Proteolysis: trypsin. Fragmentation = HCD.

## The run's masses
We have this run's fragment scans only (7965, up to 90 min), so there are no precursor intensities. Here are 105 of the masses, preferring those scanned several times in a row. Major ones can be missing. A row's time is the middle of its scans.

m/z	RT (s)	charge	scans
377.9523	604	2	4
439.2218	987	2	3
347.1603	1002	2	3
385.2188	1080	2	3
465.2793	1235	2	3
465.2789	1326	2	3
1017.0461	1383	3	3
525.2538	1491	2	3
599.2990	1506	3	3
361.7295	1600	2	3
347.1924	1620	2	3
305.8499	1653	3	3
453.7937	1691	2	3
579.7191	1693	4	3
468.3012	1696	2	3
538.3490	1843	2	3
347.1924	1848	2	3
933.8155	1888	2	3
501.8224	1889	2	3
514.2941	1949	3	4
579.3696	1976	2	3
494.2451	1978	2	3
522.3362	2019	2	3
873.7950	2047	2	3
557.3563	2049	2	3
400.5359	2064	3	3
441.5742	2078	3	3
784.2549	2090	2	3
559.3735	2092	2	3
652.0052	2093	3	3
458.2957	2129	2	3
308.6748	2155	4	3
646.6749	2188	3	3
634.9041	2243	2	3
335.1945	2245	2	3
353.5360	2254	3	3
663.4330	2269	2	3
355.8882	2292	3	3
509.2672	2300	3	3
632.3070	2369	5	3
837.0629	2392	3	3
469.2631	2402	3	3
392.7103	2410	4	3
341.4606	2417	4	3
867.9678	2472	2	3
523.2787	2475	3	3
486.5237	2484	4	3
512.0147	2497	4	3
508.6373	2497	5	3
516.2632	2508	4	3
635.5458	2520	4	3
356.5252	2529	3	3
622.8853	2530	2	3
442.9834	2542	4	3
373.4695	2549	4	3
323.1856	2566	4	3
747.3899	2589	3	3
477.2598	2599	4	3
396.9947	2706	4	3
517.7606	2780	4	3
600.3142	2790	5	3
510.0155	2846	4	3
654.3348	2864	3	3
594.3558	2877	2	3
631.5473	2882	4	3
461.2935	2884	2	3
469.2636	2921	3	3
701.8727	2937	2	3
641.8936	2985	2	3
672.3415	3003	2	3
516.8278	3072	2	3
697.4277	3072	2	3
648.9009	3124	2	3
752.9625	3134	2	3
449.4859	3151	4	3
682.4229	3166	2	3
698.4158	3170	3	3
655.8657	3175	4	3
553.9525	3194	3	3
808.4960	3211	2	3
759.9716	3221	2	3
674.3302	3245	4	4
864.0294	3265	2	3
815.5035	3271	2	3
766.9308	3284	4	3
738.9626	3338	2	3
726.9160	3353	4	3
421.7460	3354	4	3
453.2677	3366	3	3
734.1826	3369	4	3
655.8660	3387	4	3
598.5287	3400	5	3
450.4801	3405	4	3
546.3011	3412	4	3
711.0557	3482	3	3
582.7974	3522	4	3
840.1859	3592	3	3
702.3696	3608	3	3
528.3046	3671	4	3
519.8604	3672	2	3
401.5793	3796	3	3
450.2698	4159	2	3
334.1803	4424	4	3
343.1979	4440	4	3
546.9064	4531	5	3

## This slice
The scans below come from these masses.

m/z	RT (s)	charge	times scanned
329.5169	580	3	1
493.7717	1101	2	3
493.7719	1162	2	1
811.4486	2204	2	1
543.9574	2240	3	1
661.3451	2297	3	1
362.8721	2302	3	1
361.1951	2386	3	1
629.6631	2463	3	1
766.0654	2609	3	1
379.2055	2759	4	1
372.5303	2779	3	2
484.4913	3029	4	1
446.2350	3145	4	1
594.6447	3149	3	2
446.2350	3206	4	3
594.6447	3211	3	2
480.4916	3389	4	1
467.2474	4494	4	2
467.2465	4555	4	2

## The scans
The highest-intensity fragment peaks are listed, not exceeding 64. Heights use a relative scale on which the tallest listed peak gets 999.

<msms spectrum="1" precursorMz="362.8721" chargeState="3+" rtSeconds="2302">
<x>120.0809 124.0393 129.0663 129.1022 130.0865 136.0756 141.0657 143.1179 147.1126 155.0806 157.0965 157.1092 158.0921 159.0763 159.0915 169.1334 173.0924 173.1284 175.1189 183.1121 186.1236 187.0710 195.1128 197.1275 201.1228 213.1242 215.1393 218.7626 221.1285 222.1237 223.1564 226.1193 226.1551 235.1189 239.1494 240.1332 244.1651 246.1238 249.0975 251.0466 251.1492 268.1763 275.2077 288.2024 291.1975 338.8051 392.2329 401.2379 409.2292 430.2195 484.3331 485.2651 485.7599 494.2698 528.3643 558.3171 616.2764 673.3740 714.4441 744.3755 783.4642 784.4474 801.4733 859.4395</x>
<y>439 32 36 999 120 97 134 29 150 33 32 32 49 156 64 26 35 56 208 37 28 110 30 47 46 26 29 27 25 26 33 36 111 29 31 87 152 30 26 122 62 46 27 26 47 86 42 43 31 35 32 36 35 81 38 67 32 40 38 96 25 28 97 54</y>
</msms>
Putative peptide: VGESWRKPK (98%)
Annotation:
- 147.11: y1
- 244.17: y2
- 528.36: y4
- 714.44: y5
- 801.47: y6
- 401.24: y6 2+
- 494.27: y8 2+
- 157.10: b2
- 130.09: y1-NH3
- 226.16: y2-H2O
- 783.46: y6-H2O
- 784.45: y6-NH3
- 392.23: y6-H2O 2+
- 485.27: y8-H2O 2+
- 485.76: y8-NH3 2+
- 129.10: a2
- 430.22: internal SWR
- 558.32: internal SWRK
- 159.09: Imm-W

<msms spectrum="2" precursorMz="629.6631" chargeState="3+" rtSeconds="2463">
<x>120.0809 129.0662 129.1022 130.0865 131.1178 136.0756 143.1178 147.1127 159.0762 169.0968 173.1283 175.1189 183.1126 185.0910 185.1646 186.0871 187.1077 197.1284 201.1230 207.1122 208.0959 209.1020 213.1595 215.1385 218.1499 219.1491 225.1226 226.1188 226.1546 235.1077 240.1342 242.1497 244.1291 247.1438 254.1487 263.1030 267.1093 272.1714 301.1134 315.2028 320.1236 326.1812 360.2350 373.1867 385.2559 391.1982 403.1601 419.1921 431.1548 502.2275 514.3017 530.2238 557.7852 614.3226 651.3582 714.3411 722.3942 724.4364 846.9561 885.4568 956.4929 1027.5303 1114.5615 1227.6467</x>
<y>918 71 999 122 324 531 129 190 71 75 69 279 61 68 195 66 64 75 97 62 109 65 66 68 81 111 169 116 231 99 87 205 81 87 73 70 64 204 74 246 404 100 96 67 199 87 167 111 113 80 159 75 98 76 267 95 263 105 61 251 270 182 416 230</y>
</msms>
Putative peptide: IQGDFVLSAAYAHELPR (99%)
Annotation:
- 175.12: y1
- 272.17: y2
- 385.26: y3
- 514.30: y4
- 651.36: y5
- 326.18: y5 2+
- 722.39: y6
- 885.46: y7
- 956.49: y8
- 1027.53: y9
- 1114.56: y10
- 557.79: y10 2+
- 1227.65: y11
- 614.32: y11 2+
- 242.15: b2
- 225.12: b2-NH3
- 159.08: internal SA
- 173.13: internal LS-CO
- 183.11: internal LS-H2O
- 185.16: internal VL-CO
- 186.09: internal QG
- 201.12: internal LS
- 207.11: internal AY-CO
- 209.10: internal AH
- 213.16: internal VL
- 219.15: internal FV-CO
- 235.11: internal AY
- 247.14: internal FV
- 263.10: internal DF
- 267.11: internal HE
- 301.11: internal QGD
- 320.12: internal GDF
- 419.19: internal GDFV
- 120.08: Imm-F
- 136.08: Imm-Y

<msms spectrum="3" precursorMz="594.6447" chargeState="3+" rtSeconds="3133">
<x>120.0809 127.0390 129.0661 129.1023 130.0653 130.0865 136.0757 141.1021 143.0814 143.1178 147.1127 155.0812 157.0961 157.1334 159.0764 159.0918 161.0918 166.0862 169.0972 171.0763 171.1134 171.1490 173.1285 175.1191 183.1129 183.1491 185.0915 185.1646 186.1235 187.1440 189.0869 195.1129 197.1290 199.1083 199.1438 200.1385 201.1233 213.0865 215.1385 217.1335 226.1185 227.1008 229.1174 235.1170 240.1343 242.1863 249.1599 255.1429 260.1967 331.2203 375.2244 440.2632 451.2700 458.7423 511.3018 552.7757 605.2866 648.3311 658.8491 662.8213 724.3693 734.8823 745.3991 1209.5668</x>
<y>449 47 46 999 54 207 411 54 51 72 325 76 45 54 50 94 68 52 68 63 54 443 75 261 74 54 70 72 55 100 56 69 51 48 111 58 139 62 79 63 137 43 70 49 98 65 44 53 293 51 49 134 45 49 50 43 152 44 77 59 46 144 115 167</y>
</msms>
Putative peptide: VVDPFTRKDWYDIK (90%)
Annotation:
- 147.11: y1
- 260.20: y2
- 375.22: y3
- 724.37: y5
- 734.88: y11 2+
- 199.14: b2
- 129.10: y1-H2O
- 130.09: y1-NH3
- 242.19: y2-H2O
- 171.15: a2
- 745.40: internal PFTRKD
- 120.08: Imm-F
- 136.08: Imm-Y
- 159.09: Imm-W

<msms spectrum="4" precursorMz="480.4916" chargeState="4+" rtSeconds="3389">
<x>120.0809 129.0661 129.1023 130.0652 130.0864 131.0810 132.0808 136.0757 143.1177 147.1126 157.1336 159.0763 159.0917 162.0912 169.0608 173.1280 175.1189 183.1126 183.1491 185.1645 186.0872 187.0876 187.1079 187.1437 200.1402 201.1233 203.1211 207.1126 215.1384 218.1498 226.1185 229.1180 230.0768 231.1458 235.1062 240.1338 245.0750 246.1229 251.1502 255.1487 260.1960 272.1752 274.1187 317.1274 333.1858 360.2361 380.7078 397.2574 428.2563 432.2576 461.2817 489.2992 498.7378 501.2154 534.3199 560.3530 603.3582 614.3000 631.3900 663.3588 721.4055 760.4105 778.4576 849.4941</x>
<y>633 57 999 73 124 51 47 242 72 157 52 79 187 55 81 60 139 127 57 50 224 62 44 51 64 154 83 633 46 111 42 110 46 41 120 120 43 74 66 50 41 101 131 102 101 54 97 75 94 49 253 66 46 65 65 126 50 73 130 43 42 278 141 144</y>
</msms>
Putative peptide: GQMVLDESWIPEHHLK (99%)
Annotation:
- 147.11: y1
- 260.20: y2
- 397.26: y3
- 534.32: y4
- 663.36: y5
- 760.41: y6
- 380.71: y6 2+
- 186.09: b2
- 317.13: b3
- 129.10: y1-H2O
- 130.09: y1-NH3
- 169.06: b2-NH3
- 159.09: Imm-W

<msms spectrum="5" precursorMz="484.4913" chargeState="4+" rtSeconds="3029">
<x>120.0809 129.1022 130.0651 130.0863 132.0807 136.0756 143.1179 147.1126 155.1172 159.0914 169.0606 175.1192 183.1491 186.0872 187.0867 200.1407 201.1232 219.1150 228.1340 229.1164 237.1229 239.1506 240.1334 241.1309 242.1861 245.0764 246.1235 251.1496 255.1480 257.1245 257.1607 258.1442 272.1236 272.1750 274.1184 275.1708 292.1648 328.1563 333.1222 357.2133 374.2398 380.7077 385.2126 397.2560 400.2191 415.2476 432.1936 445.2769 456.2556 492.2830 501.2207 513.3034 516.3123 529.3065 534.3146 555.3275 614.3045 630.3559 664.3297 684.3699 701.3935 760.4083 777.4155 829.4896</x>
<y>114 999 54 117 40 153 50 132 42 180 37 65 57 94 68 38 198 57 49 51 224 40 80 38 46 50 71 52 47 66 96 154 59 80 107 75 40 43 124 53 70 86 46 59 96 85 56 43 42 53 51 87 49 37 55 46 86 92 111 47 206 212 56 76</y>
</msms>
Compared with scan 4, this peptide measures about 16.00 Da heavier. Shared peaks include scan 4's b2, y1, y3, y4, y6 and y6 2+. Shifted by that mass: that scan's b3 to 333.12.
Putative peptide: GQM[+15.9949]VLDESWIPEHHLK (90%)
Annotation:
- 147.11: y1
- 397.26: y3
- 534.31: y4
- 760.41: y6
- 380.71: y6 2+
- 186.09: b2
- 333.12: b3
- 432.19: b4
- 129.10: y1-H2O
- 130.09: y1-NH3
- 242.19: y2-H2O
- 169.06: b2-NH3
- 159.09: Imm-W
Probable co-eluting peptide: TYKVGDIVDIKANAAVQK (4+, m/z 484.02): y2 275.17, y3 374.24, y4 445.28, b4 492.28, y5 516.31, y6 630.36, b6 664.33, y7 701.39, b7 777.42, y8 829.49

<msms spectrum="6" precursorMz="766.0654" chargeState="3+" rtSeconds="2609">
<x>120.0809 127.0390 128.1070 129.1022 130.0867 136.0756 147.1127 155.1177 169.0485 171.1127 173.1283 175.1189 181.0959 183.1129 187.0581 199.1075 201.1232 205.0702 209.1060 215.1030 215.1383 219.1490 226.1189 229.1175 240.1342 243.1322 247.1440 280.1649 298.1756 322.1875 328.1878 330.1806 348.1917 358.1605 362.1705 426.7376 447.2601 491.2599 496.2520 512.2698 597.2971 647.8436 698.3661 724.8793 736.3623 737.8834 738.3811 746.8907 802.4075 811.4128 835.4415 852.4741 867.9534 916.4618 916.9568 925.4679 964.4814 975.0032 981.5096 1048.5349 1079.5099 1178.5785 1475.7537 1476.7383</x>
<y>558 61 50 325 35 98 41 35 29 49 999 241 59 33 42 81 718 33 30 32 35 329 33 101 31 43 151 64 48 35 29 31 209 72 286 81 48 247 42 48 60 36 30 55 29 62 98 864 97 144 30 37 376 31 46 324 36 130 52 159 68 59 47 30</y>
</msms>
Putative peptide: TVFVDLEPTVVDEVRTGTYR (99%)
Annotation:
- 175.12: y1
- 496.25: y4
- 597.30: y5
- 852.47: y7
- 426.74: y7 2+
- 981.51: y8
- 491.26: y8 2+
- 647.84: y11 2+
- 698.37: y12 2+
- 746.89: y13 2+
- 811.41: y14 2+
- 867.95: y15 2+
- 925.47: y16 2+
- 975.00: y17 2+
- 1048.53: y18 2+
- 201.12: b2
- 348.19: b3
- 447.26: b4
- 835.44: y7-NH3
- 964.48: y8-NH3
- 1079.51: y9-NH3
- 1178.58: y10-NH3
- 1475.75: y13-NH3
- 737.88: y13-H2O 2+
- 738.38: y13-NH3 2+
- 802.41: y14-H2O 2+
- 916.46: y16-H2O 2+
- 916.96: y16-NH3 2+
- 183.11: b2-H2O
- 330.18: b3-H2O
- 173.13: a2
- 171.11: internal PT-CO
- 181.10: internal PT-H2O
- 199.11: internal PT
- 215.10: internal VD
- 215.14: internal LE-CO
- 219.15: internal VF-CO
- 229.12: internal DL
- 243.13: internal LE
- 247.14: internal VF
- 280.16: internal PTV-H2O
- 298.18: internal PTV
- 328.19: internal VDL
- 358.16: internal DLE
- 362.17: internal FVD
- 512.27: internal PTVVD
- 120.08: Imm-F
- 136.08: Imm-Y

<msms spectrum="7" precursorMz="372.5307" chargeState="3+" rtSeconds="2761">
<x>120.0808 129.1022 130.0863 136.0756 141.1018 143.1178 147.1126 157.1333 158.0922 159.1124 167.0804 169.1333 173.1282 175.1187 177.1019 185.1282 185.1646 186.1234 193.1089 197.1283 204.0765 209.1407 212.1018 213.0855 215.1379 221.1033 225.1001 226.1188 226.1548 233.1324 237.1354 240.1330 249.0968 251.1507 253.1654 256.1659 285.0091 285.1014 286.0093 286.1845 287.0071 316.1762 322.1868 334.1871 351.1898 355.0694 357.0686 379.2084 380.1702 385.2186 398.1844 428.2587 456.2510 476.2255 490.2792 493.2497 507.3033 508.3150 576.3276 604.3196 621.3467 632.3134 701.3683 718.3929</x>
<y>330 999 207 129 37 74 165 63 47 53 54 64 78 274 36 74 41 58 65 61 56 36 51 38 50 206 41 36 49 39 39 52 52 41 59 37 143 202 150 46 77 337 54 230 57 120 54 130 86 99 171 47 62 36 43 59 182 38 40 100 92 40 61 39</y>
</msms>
Putative peptide: HM[+15.9949]LPNGFRK (99%)
Annotation:
- 147.11: y1
- 507.30: y4
- 621.35: y5
- 718.39: y6
- 285.10: b2
- 398.18: b3
- 129.10: y1-H2O
- 130.09: y1-NH3
- 286.18: y2-NH3
- 490.28: y4-NH3
- 604.32: y5-NH3
- 701.37: y6-NH3
- 351.19: y6-NH3 2+
- 221.10: b2-CH4SO
- 334.19: b3-CH4SO
- 380.17: b3-H2O
- 120.08: Imm-F

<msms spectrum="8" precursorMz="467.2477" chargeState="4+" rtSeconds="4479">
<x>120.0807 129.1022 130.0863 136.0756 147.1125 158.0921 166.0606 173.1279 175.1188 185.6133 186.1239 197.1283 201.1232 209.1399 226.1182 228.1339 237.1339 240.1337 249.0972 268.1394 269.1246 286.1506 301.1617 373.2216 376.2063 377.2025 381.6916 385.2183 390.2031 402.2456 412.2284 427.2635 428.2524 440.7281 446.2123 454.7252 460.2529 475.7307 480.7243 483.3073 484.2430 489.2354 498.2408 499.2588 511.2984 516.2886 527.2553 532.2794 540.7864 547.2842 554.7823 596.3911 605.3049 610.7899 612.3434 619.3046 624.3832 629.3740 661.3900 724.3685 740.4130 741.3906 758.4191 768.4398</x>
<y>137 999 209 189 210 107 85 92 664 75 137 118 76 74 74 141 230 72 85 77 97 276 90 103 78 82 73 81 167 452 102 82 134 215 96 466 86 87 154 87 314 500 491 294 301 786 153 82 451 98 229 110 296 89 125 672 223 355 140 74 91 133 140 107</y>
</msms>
Putative peptide: RRNHSQESLELNVQR (99%)
Annotation:
- 175.12: y1
- 402.25: y3
- 516.29: y4
- 629.37: y5
- 758.42: y6
- 390.20: b6 2+
- 454.73: b7 2+
- 498.24: b8 2+
- 554.78: b9 2+
- 619.30: b10 2+
- 158.09: y1-NH3
- 286.15: y2-NH3
- 385.22: y3-NH3
- 499.26: y4-NH3
- 612.34: y5-NH3
- 741.39: y6-NH3
- 547.28: b4-NH3
- 381.69: b6-NH3 2+
- 446.21: b7-NH3 2+
- 489.24: b8-H2O 2+
- 610.79: b10-NH3 2+
- 173.13: internal SL-CO
- 201.12: internal SL
- 228.13: internal LN

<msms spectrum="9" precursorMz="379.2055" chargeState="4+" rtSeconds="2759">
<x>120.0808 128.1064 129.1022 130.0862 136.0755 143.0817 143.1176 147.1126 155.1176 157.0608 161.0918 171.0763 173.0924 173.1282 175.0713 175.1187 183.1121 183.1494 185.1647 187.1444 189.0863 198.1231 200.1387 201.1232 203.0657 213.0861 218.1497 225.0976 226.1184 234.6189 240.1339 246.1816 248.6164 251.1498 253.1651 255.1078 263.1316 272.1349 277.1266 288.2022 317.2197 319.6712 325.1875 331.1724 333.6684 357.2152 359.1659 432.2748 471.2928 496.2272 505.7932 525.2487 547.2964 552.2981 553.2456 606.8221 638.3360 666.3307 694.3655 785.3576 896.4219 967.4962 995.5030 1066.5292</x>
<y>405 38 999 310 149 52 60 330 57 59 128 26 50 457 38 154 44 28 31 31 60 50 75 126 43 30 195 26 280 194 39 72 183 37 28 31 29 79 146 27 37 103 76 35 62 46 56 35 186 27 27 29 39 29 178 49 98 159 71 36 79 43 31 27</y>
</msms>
Putative peptide: TSLSDFDRFKVAK (95%)
Annotation:
- 147.11: y1
- 218.15: y2
- 317.22: y3
- 505.79: y8 2+
- 606.82: y10 2+
- 189.09: b2
- 129.10: y1-H2O
- 130.09: y1-NH3
- 200.14: y2-H2O
- 201.12: y2-NH3
- 171.08: b2-H2O
- 161.09: a2
- 432.27: internal RFK
- 547.30: internal DRFK
- 120.08: Imm-F

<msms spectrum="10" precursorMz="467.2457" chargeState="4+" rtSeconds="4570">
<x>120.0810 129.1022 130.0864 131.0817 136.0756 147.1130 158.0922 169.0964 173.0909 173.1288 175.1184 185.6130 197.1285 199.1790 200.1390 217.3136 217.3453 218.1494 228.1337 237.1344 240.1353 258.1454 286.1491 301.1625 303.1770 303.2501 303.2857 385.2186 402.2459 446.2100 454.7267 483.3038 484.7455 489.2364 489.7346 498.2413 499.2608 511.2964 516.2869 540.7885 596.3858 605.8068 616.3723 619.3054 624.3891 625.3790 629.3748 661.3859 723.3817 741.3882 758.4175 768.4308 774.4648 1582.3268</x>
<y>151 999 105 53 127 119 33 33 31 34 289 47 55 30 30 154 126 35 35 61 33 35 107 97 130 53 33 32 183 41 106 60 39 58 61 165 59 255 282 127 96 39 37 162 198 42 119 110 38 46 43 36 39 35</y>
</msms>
The same precursor as scan 8, but 2 min later. Shared peaks include scan 8's b7 2+, b8 2+, b10 2+, y1, y3, y4, y5 and y6.
Putative peptide: RRNHSQESLELNVQR (99%)
Annotation:
- 175.12: y1
- 303.18: y2
- 402.25: y3
- 516.29: y4
- 629.37: y5
- 758.42: y6
- 454.73: b7 2+
- 498.24: b8 2+
- 619.31: b10 2+
- 158.09: y1-NH3
- 286.15: y2-NH3
- 385.22: y3-NH3
- 499.26: y4-NH3
- 741.39: y6-NH3
- 446.21: b7-NH3 2+
- 489.24: b8-H2O 2+
- 489.73: b8-NH3 2+

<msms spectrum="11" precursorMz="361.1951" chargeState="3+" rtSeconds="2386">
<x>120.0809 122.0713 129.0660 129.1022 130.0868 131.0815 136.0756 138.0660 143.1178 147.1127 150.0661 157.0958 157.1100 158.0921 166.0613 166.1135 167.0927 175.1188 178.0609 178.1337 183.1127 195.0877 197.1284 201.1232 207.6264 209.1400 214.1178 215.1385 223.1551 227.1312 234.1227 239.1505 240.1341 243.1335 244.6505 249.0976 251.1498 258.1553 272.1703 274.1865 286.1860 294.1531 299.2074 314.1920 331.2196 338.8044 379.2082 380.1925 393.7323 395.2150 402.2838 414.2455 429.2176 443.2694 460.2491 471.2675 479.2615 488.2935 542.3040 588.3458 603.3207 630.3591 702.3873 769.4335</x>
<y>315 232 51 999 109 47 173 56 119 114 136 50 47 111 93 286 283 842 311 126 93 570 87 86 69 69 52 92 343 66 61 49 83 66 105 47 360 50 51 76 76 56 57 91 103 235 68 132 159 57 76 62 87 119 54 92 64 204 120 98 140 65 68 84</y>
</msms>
Putative peptide: HIEVDGQKR (99%)
Annotation:
- 175.12: y1
- 488.29: y4
- 244.65: y4 2+
- 603.32: y5
- 702.39: y6
- 251.15: b2
- 380.19: b3
- 479.26: b4
- 240.13: b4 2+
- 157.11: y1-H2O
- 158.09: y1-NH3
- 286.19: y2-NH3
- 414.25: y3-NH3
- 207.63: y3-NH3 2+
- 471.27: y4-NH3
- 223.16: a2

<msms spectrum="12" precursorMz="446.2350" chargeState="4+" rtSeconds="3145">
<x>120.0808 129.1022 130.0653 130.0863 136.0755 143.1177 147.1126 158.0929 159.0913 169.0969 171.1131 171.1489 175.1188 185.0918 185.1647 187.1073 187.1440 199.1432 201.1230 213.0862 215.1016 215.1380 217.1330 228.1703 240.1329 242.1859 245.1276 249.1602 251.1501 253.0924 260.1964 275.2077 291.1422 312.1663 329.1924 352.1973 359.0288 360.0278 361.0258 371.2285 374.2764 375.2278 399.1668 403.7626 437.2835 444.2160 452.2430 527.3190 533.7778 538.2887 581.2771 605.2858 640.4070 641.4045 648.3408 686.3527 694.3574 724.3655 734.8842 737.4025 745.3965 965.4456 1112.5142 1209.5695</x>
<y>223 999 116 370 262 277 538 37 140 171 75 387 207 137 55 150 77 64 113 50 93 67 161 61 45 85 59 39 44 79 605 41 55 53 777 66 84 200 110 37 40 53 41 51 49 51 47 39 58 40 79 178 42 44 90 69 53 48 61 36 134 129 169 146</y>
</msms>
Same neutral mass as scan 3, in a different charge state and at about the same time. Shared peaks include that scan's b2, y1, y2, y3, y5 and y11 2+.
Putative peptide: VVDPFTRKDWYDIK (99%)
Annotation:
- 147.11: y1
- 260.20: y2
- 375.23: y3
- 538.29: y4
- 724.37: y5
- 686.35: y10 2+
- 734.88: y11 2+
- 199.14: b2
- 129.10: y1-H2O
- 130.09: y1-NH3
- 242.19: y2-H2O
- 171.15: a2
- 745.40: internal PFTRKD
- 120.08: Imm-F
- 136.08: Imm-Y
- 159.09: Imm-W

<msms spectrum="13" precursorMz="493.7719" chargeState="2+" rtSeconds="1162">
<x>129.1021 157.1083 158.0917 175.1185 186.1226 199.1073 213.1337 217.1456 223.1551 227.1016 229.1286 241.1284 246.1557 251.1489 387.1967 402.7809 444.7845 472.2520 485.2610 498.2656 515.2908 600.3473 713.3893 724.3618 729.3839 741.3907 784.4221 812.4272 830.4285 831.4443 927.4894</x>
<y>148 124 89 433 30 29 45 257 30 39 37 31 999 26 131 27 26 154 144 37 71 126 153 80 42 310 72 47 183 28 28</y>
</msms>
Putative peptide: RTEKPEAR (99%)
Annotation:
- 175.12: y1
- 246.16: y2
- 472.25: y4
- 600.35: y5
- 729.38: y6
- 830.43: y7
- 387.20: b3
- 515.29: b4
- 741.39: b6
- 812.43: b7
- 157.11: y1-H2O
- 158.09: y1-NH3
- 229.13: y2-NH3
- 241.13: b2-NH3
- 498.27: b4-NH3
- 724.36: b6-NH3
- 713.39: a6
- 485.26: prec-NH3 2+
- 199.11: internal PE-CO
- 227.10: internal PE

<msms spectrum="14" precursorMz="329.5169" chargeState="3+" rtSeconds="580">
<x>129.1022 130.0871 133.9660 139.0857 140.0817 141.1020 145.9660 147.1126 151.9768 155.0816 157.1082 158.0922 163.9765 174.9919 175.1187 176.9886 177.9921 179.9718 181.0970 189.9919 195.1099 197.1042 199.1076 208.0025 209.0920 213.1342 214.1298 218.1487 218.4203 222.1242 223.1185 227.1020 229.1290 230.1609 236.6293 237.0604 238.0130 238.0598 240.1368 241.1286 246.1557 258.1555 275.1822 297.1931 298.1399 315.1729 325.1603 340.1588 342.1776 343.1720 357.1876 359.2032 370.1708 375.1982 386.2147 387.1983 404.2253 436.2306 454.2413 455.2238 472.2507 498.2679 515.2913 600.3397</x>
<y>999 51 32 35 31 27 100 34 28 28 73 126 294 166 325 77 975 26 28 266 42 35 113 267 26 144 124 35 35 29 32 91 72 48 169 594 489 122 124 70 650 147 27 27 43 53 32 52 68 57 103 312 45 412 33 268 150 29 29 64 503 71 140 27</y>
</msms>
The same neutral mass as scan 13, at another charge, but 10 min earlier. Recurring here: that scan's b3, b4, y1, y2, y4 and y5.
Putative peptide: RTEKPEAR (99%)
Annotation:
- 175.12: y1
- 246.16: y2
- 375.20: y3
- 472.25: y4
- 236.63: y4 2+
- 600.34: y5
- 258.16: b2
- 387.20: b3
- 515.29: b4
- 157.11: y1-H2O
- 158.09: y1-NH3
- 229.13: y2-NH3
- 357.19: y3-H2O
- 454.24: y4-H2O
- 455.22: y4-NH3
- 241.13: b2-NH3
- 370.17: b3-NH3
- 498.27: b4-NH3
- 230.16: a2
- 359.20: a3
- 298.14: internal PEA

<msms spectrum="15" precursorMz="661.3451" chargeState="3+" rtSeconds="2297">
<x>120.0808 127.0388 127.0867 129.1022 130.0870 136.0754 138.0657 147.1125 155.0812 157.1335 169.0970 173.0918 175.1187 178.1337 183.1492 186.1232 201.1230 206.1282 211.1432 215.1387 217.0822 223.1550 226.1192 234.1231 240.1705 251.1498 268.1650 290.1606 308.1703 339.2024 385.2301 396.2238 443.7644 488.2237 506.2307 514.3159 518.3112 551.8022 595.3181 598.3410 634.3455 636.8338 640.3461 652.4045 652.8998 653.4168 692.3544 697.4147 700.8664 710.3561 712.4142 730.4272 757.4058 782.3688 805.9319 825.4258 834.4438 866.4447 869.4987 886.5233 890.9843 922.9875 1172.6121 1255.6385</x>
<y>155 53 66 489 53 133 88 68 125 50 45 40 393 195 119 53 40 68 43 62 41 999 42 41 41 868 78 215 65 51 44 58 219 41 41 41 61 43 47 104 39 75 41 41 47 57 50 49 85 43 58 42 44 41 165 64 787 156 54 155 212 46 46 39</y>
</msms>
Putative peptide: HLGPIQM[+15.9949]STDTAVNVARR (90%)
Annotation:
- 175.12: y1
- 886.52: y8
- 443.76: y8 2+
- 551.80: y10 2+
- 595.32: y11 2+
- 866.44: y16 2+
- 922.99: y17 2+
- 251.15: b2
- 308.17: b3
- 518.31: b5
- 385.23: y3-NH3
- 598.34: y5-NH3
- 697.41: y6-NH3
- 869.50: y8-NH3
- 1172.61: y11-NH3
- 834.44: y16-CH4SO 2+
- 890.98: y17-CH4SO 2+
- 290.16: b3-H2O
- 223.16: a2
- 127.09: internal GP-CO
- 155.08: internal GP
- 173.09: internal TA
- 183.15: internal PI-CO
- 211.14: internal PI
- 217.08: internal TD
- 268.17: internal LGP
- 339.20: internal PIQ
- 396.22: internal GPIQ

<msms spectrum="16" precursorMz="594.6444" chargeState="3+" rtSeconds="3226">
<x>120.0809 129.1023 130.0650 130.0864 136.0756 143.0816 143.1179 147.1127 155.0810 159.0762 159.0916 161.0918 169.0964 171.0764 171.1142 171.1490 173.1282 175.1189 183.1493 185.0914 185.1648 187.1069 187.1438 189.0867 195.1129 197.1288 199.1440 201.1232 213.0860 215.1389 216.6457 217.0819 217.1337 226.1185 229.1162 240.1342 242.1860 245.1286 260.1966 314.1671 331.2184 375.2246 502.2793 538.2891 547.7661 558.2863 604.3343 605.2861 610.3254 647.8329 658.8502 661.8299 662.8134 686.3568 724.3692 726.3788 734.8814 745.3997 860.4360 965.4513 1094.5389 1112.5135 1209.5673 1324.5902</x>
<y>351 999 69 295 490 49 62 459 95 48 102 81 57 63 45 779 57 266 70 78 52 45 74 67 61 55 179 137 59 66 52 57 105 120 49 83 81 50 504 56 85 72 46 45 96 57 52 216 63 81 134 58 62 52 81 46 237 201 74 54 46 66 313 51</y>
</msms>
The same neutral mass as scan 12, in a different charge state. Shared peaks include scan 12's b2, y1, y2, y3, y4, y5, y10 2+ and y11 2+.
Putative peptide: VVDPFTRKDWYDIK (99%)
Annotation:
- 147.11: y1
- 260.20: y2
- 375.22: y3
- 538.29: y4
- 724.37: y5
- 686.36: y10 2+
- 734.88: y11 2+
- 199.14: b2
- 314.17: b3
- 558.29: b5
- 129.10: y1-H2O
- 130.09: y1-NH3
- 242.19: y2-H2O
- 726.38: y11-NH3 2+
- 171.15: a2
- 185.09: internal DP-CO
- 201.12: internal DI-CO
- 213.09: internal DP
- 217.13: internal PF-CO
- 229.12: internal DI
- 245.13: internal PF
- 502.28: internal PFTR
- 745.40: internal PFTRKD
- 120.08: Imm-F
- 136.08: Imm-Y
- 159.09: Imm-W

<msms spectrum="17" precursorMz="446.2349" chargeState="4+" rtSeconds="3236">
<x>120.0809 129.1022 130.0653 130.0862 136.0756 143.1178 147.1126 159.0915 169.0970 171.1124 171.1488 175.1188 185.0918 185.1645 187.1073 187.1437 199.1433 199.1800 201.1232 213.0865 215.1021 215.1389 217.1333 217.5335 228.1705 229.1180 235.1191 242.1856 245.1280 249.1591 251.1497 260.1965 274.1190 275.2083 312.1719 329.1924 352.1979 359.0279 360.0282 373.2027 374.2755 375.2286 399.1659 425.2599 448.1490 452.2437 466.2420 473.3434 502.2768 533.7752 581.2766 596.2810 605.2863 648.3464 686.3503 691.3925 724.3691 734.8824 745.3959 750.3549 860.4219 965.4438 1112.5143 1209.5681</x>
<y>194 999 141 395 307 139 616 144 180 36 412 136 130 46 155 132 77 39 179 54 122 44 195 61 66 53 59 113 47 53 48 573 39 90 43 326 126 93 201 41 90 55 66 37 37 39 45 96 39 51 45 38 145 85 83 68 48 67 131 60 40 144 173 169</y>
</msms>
Same precursor as scan 12, but 2 min later. Shared peaks include scan 12's b2, y1, y2, y3, y5, y10 2+ and y11 2+.
Putative peptide: VVDPFTRKDWYDIK (99%)
Annotation:
- 147.11: y1
- 260.20: y2
- 375.23: y3
- 724.37: y5
- 686.35: y10 2+
- 734.88: y11 2+
- 199.14: b2
- 129.10: y1-H2O
- 130.09: y1-NH3
- 242.19: y2-H2O
- 171.15: a2
- 502.28: internal PFTR
- 745.40: internal PFTRKD
- 120.08: Imm-F
- 136.08: Imm-Y
- 159.09: Imm-W

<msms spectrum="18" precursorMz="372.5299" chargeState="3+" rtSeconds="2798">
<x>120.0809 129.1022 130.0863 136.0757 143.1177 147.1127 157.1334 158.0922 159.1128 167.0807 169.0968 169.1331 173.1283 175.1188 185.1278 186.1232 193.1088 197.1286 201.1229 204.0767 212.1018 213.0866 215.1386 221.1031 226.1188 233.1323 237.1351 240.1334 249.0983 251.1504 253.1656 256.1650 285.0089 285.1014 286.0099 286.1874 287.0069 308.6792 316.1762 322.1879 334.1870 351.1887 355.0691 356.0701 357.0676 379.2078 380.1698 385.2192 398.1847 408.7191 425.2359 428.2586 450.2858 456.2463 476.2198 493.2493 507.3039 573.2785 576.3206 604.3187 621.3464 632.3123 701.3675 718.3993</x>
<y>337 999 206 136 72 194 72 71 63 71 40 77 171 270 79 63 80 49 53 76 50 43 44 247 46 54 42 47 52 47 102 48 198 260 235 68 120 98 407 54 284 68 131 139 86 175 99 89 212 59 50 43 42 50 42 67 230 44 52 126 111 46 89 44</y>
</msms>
Same precursor as scan 7. Recurring here: scan 7's b2, b3, y1, y4, y5 and y6.
Putative peptide: HM[+15.9949]LPNGFRK (99%)
Annotation:
- 147.11: y1
- 450.29: y3
- 507.30: y4
- 621.35: y5
- 718.40: y6
- 285.10: b2
- 398.18: b3
- 129.10: y1-H2O
- 130.09: y1-NH3
- 286.19: y2-NH3
- 604.32: y5-NH3
- 701.37: y6-NH3
- 351.19: y6-NH3 2+
- 221.10: b2-CH4SO
- 334.19: b3-CH4SO
- 120.08: Imm-F

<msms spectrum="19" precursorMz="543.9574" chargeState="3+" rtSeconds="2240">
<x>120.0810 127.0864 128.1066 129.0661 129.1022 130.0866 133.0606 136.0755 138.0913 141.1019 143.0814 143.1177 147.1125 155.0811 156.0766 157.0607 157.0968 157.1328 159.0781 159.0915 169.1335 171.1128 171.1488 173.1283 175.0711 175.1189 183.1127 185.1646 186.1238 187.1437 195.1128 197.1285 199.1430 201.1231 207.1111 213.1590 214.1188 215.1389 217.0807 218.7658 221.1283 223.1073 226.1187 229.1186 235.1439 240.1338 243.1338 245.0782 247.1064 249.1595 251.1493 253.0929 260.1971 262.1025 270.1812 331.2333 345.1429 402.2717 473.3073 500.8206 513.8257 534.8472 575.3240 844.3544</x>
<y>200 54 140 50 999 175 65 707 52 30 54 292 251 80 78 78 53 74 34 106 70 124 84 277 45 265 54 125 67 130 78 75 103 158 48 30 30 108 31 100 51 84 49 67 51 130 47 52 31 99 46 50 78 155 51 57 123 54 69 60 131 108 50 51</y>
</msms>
Putative peptide: VTSGAHFDTQIAAAIK (90%)
Annotation:
- 147.11: y1
- 260.20: y2
- 331.23: y3
- 402.27: y4
- 473.31: y5
- 201.12: b2
- 129.10: y1-H2O
- 130.09: y1-NH3
- 183.11: b2-H2O
- 173.13: a2
- 120.08: Imm-F

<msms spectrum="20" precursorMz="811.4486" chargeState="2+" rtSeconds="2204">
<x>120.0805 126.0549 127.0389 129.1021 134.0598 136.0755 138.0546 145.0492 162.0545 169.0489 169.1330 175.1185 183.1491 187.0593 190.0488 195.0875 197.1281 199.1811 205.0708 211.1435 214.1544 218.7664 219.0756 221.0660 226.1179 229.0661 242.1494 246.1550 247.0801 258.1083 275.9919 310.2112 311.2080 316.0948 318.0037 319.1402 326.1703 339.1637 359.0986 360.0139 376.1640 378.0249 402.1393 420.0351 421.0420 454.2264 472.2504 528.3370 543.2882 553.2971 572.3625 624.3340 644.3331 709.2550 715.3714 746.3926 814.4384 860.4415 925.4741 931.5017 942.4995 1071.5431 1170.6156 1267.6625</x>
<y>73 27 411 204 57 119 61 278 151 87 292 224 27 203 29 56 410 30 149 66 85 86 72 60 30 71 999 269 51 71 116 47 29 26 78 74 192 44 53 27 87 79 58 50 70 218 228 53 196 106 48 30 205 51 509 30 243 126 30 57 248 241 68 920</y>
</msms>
Putative peptide: GAILPVEQVATAPEAR (99%)
Annotation:
- 175.12: y1
- 246.16: y2
- 472.25: y4
- 543.29: y5
- 644.33: y6
- 715.37: y7
- 814.44: y8
- 942.50: y9
- 1071.54: y10
- 1170.62: y11
- 1267.66: y12
- 242.15: b3
- 925.47: y9-NH3
- 214.15: a3
- 169.13: internal PV-CO
- 183.15: internal LP-CO
- 197.13: internal PV
- 211.14: internal LP
- 258.11: internal EQ
- 310.21: internal LPV
- 326.17: internal PVE
- 454.23: internal PVEQ
- 553.30: internal PVEQV
- 624.33: internal PVEQVA

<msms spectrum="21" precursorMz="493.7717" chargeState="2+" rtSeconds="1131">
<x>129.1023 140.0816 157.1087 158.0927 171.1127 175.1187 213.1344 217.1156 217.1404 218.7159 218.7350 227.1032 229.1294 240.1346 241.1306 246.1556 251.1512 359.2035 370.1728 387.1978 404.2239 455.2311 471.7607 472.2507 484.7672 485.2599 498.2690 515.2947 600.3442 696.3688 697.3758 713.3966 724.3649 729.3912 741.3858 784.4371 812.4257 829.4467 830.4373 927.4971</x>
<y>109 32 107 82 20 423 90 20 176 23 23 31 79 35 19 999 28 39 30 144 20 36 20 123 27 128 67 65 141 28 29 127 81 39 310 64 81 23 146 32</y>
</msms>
Same neutral mass as scan 14, at another charge, but 9 min later. Recurring here: that scan's b3, b4, y1, y2, y4 and y5.
Putative peptide: RTEKPEAR (99%)
Annotation:
- 175.12: y1
- 246.16: y2
- 472.25: y4
- 600.34: y5
- 729.39: y6
- 830.44: y7
- 387.20: b3
- 515.29: b4
- 741.39: b6
- 812.43: b7
- 157.11: y1-H2O
- 158.09: y1-NH3
- 229.13: y2-NH3
- 241.13: b2-NH3
- 370.17: b3-NH3
- 498.27: b4-NH3
- 724.36: b6-NH3
- 359.20: a3
- 713.40: a6
- 484.77: prec-H2O 2+
- 485.26: prec-NH3 2+
- 227.10: internal PE

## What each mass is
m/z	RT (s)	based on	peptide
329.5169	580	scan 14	RTEKPEAR
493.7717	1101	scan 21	RTEKPEAR
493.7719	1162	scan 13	RTEKPEAR
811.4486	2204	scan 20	GAILPVEQVATAPEAR
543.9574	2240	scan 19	VTSGAHFDTQIAAAIK
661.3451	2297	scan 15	HLGPIQM[+15.9949]STDTAVNVARR
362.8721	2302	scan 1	VGESWRKPK
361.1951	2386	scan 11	HIEVDGQKR
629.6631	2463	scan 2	IQGDFVLSAAYAHELPR
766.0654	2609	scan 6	TVFVDLEPTVVDEVRTGTYR
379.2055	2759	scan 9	TSLSDFDRFKVAK
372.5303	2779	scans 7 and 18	HM[+15.9949]LPNGFRK
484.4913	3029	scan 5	GQM[+15.9949]VLDESWIPEHHLK
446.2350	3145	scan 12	VVDPFTRKDWYDIK
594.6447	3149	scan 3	VVDPFTRKDWYDIK
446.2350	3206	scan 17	VVDPFTRKDWYDIK
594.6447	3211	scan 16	VVDPFTRKDWYDIK
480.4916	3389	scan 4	GQMVLDESWIPEHHLK
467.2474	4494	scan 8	RRNHSQESLELNVQR
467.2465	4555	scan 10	RRNHSQESLELNVQR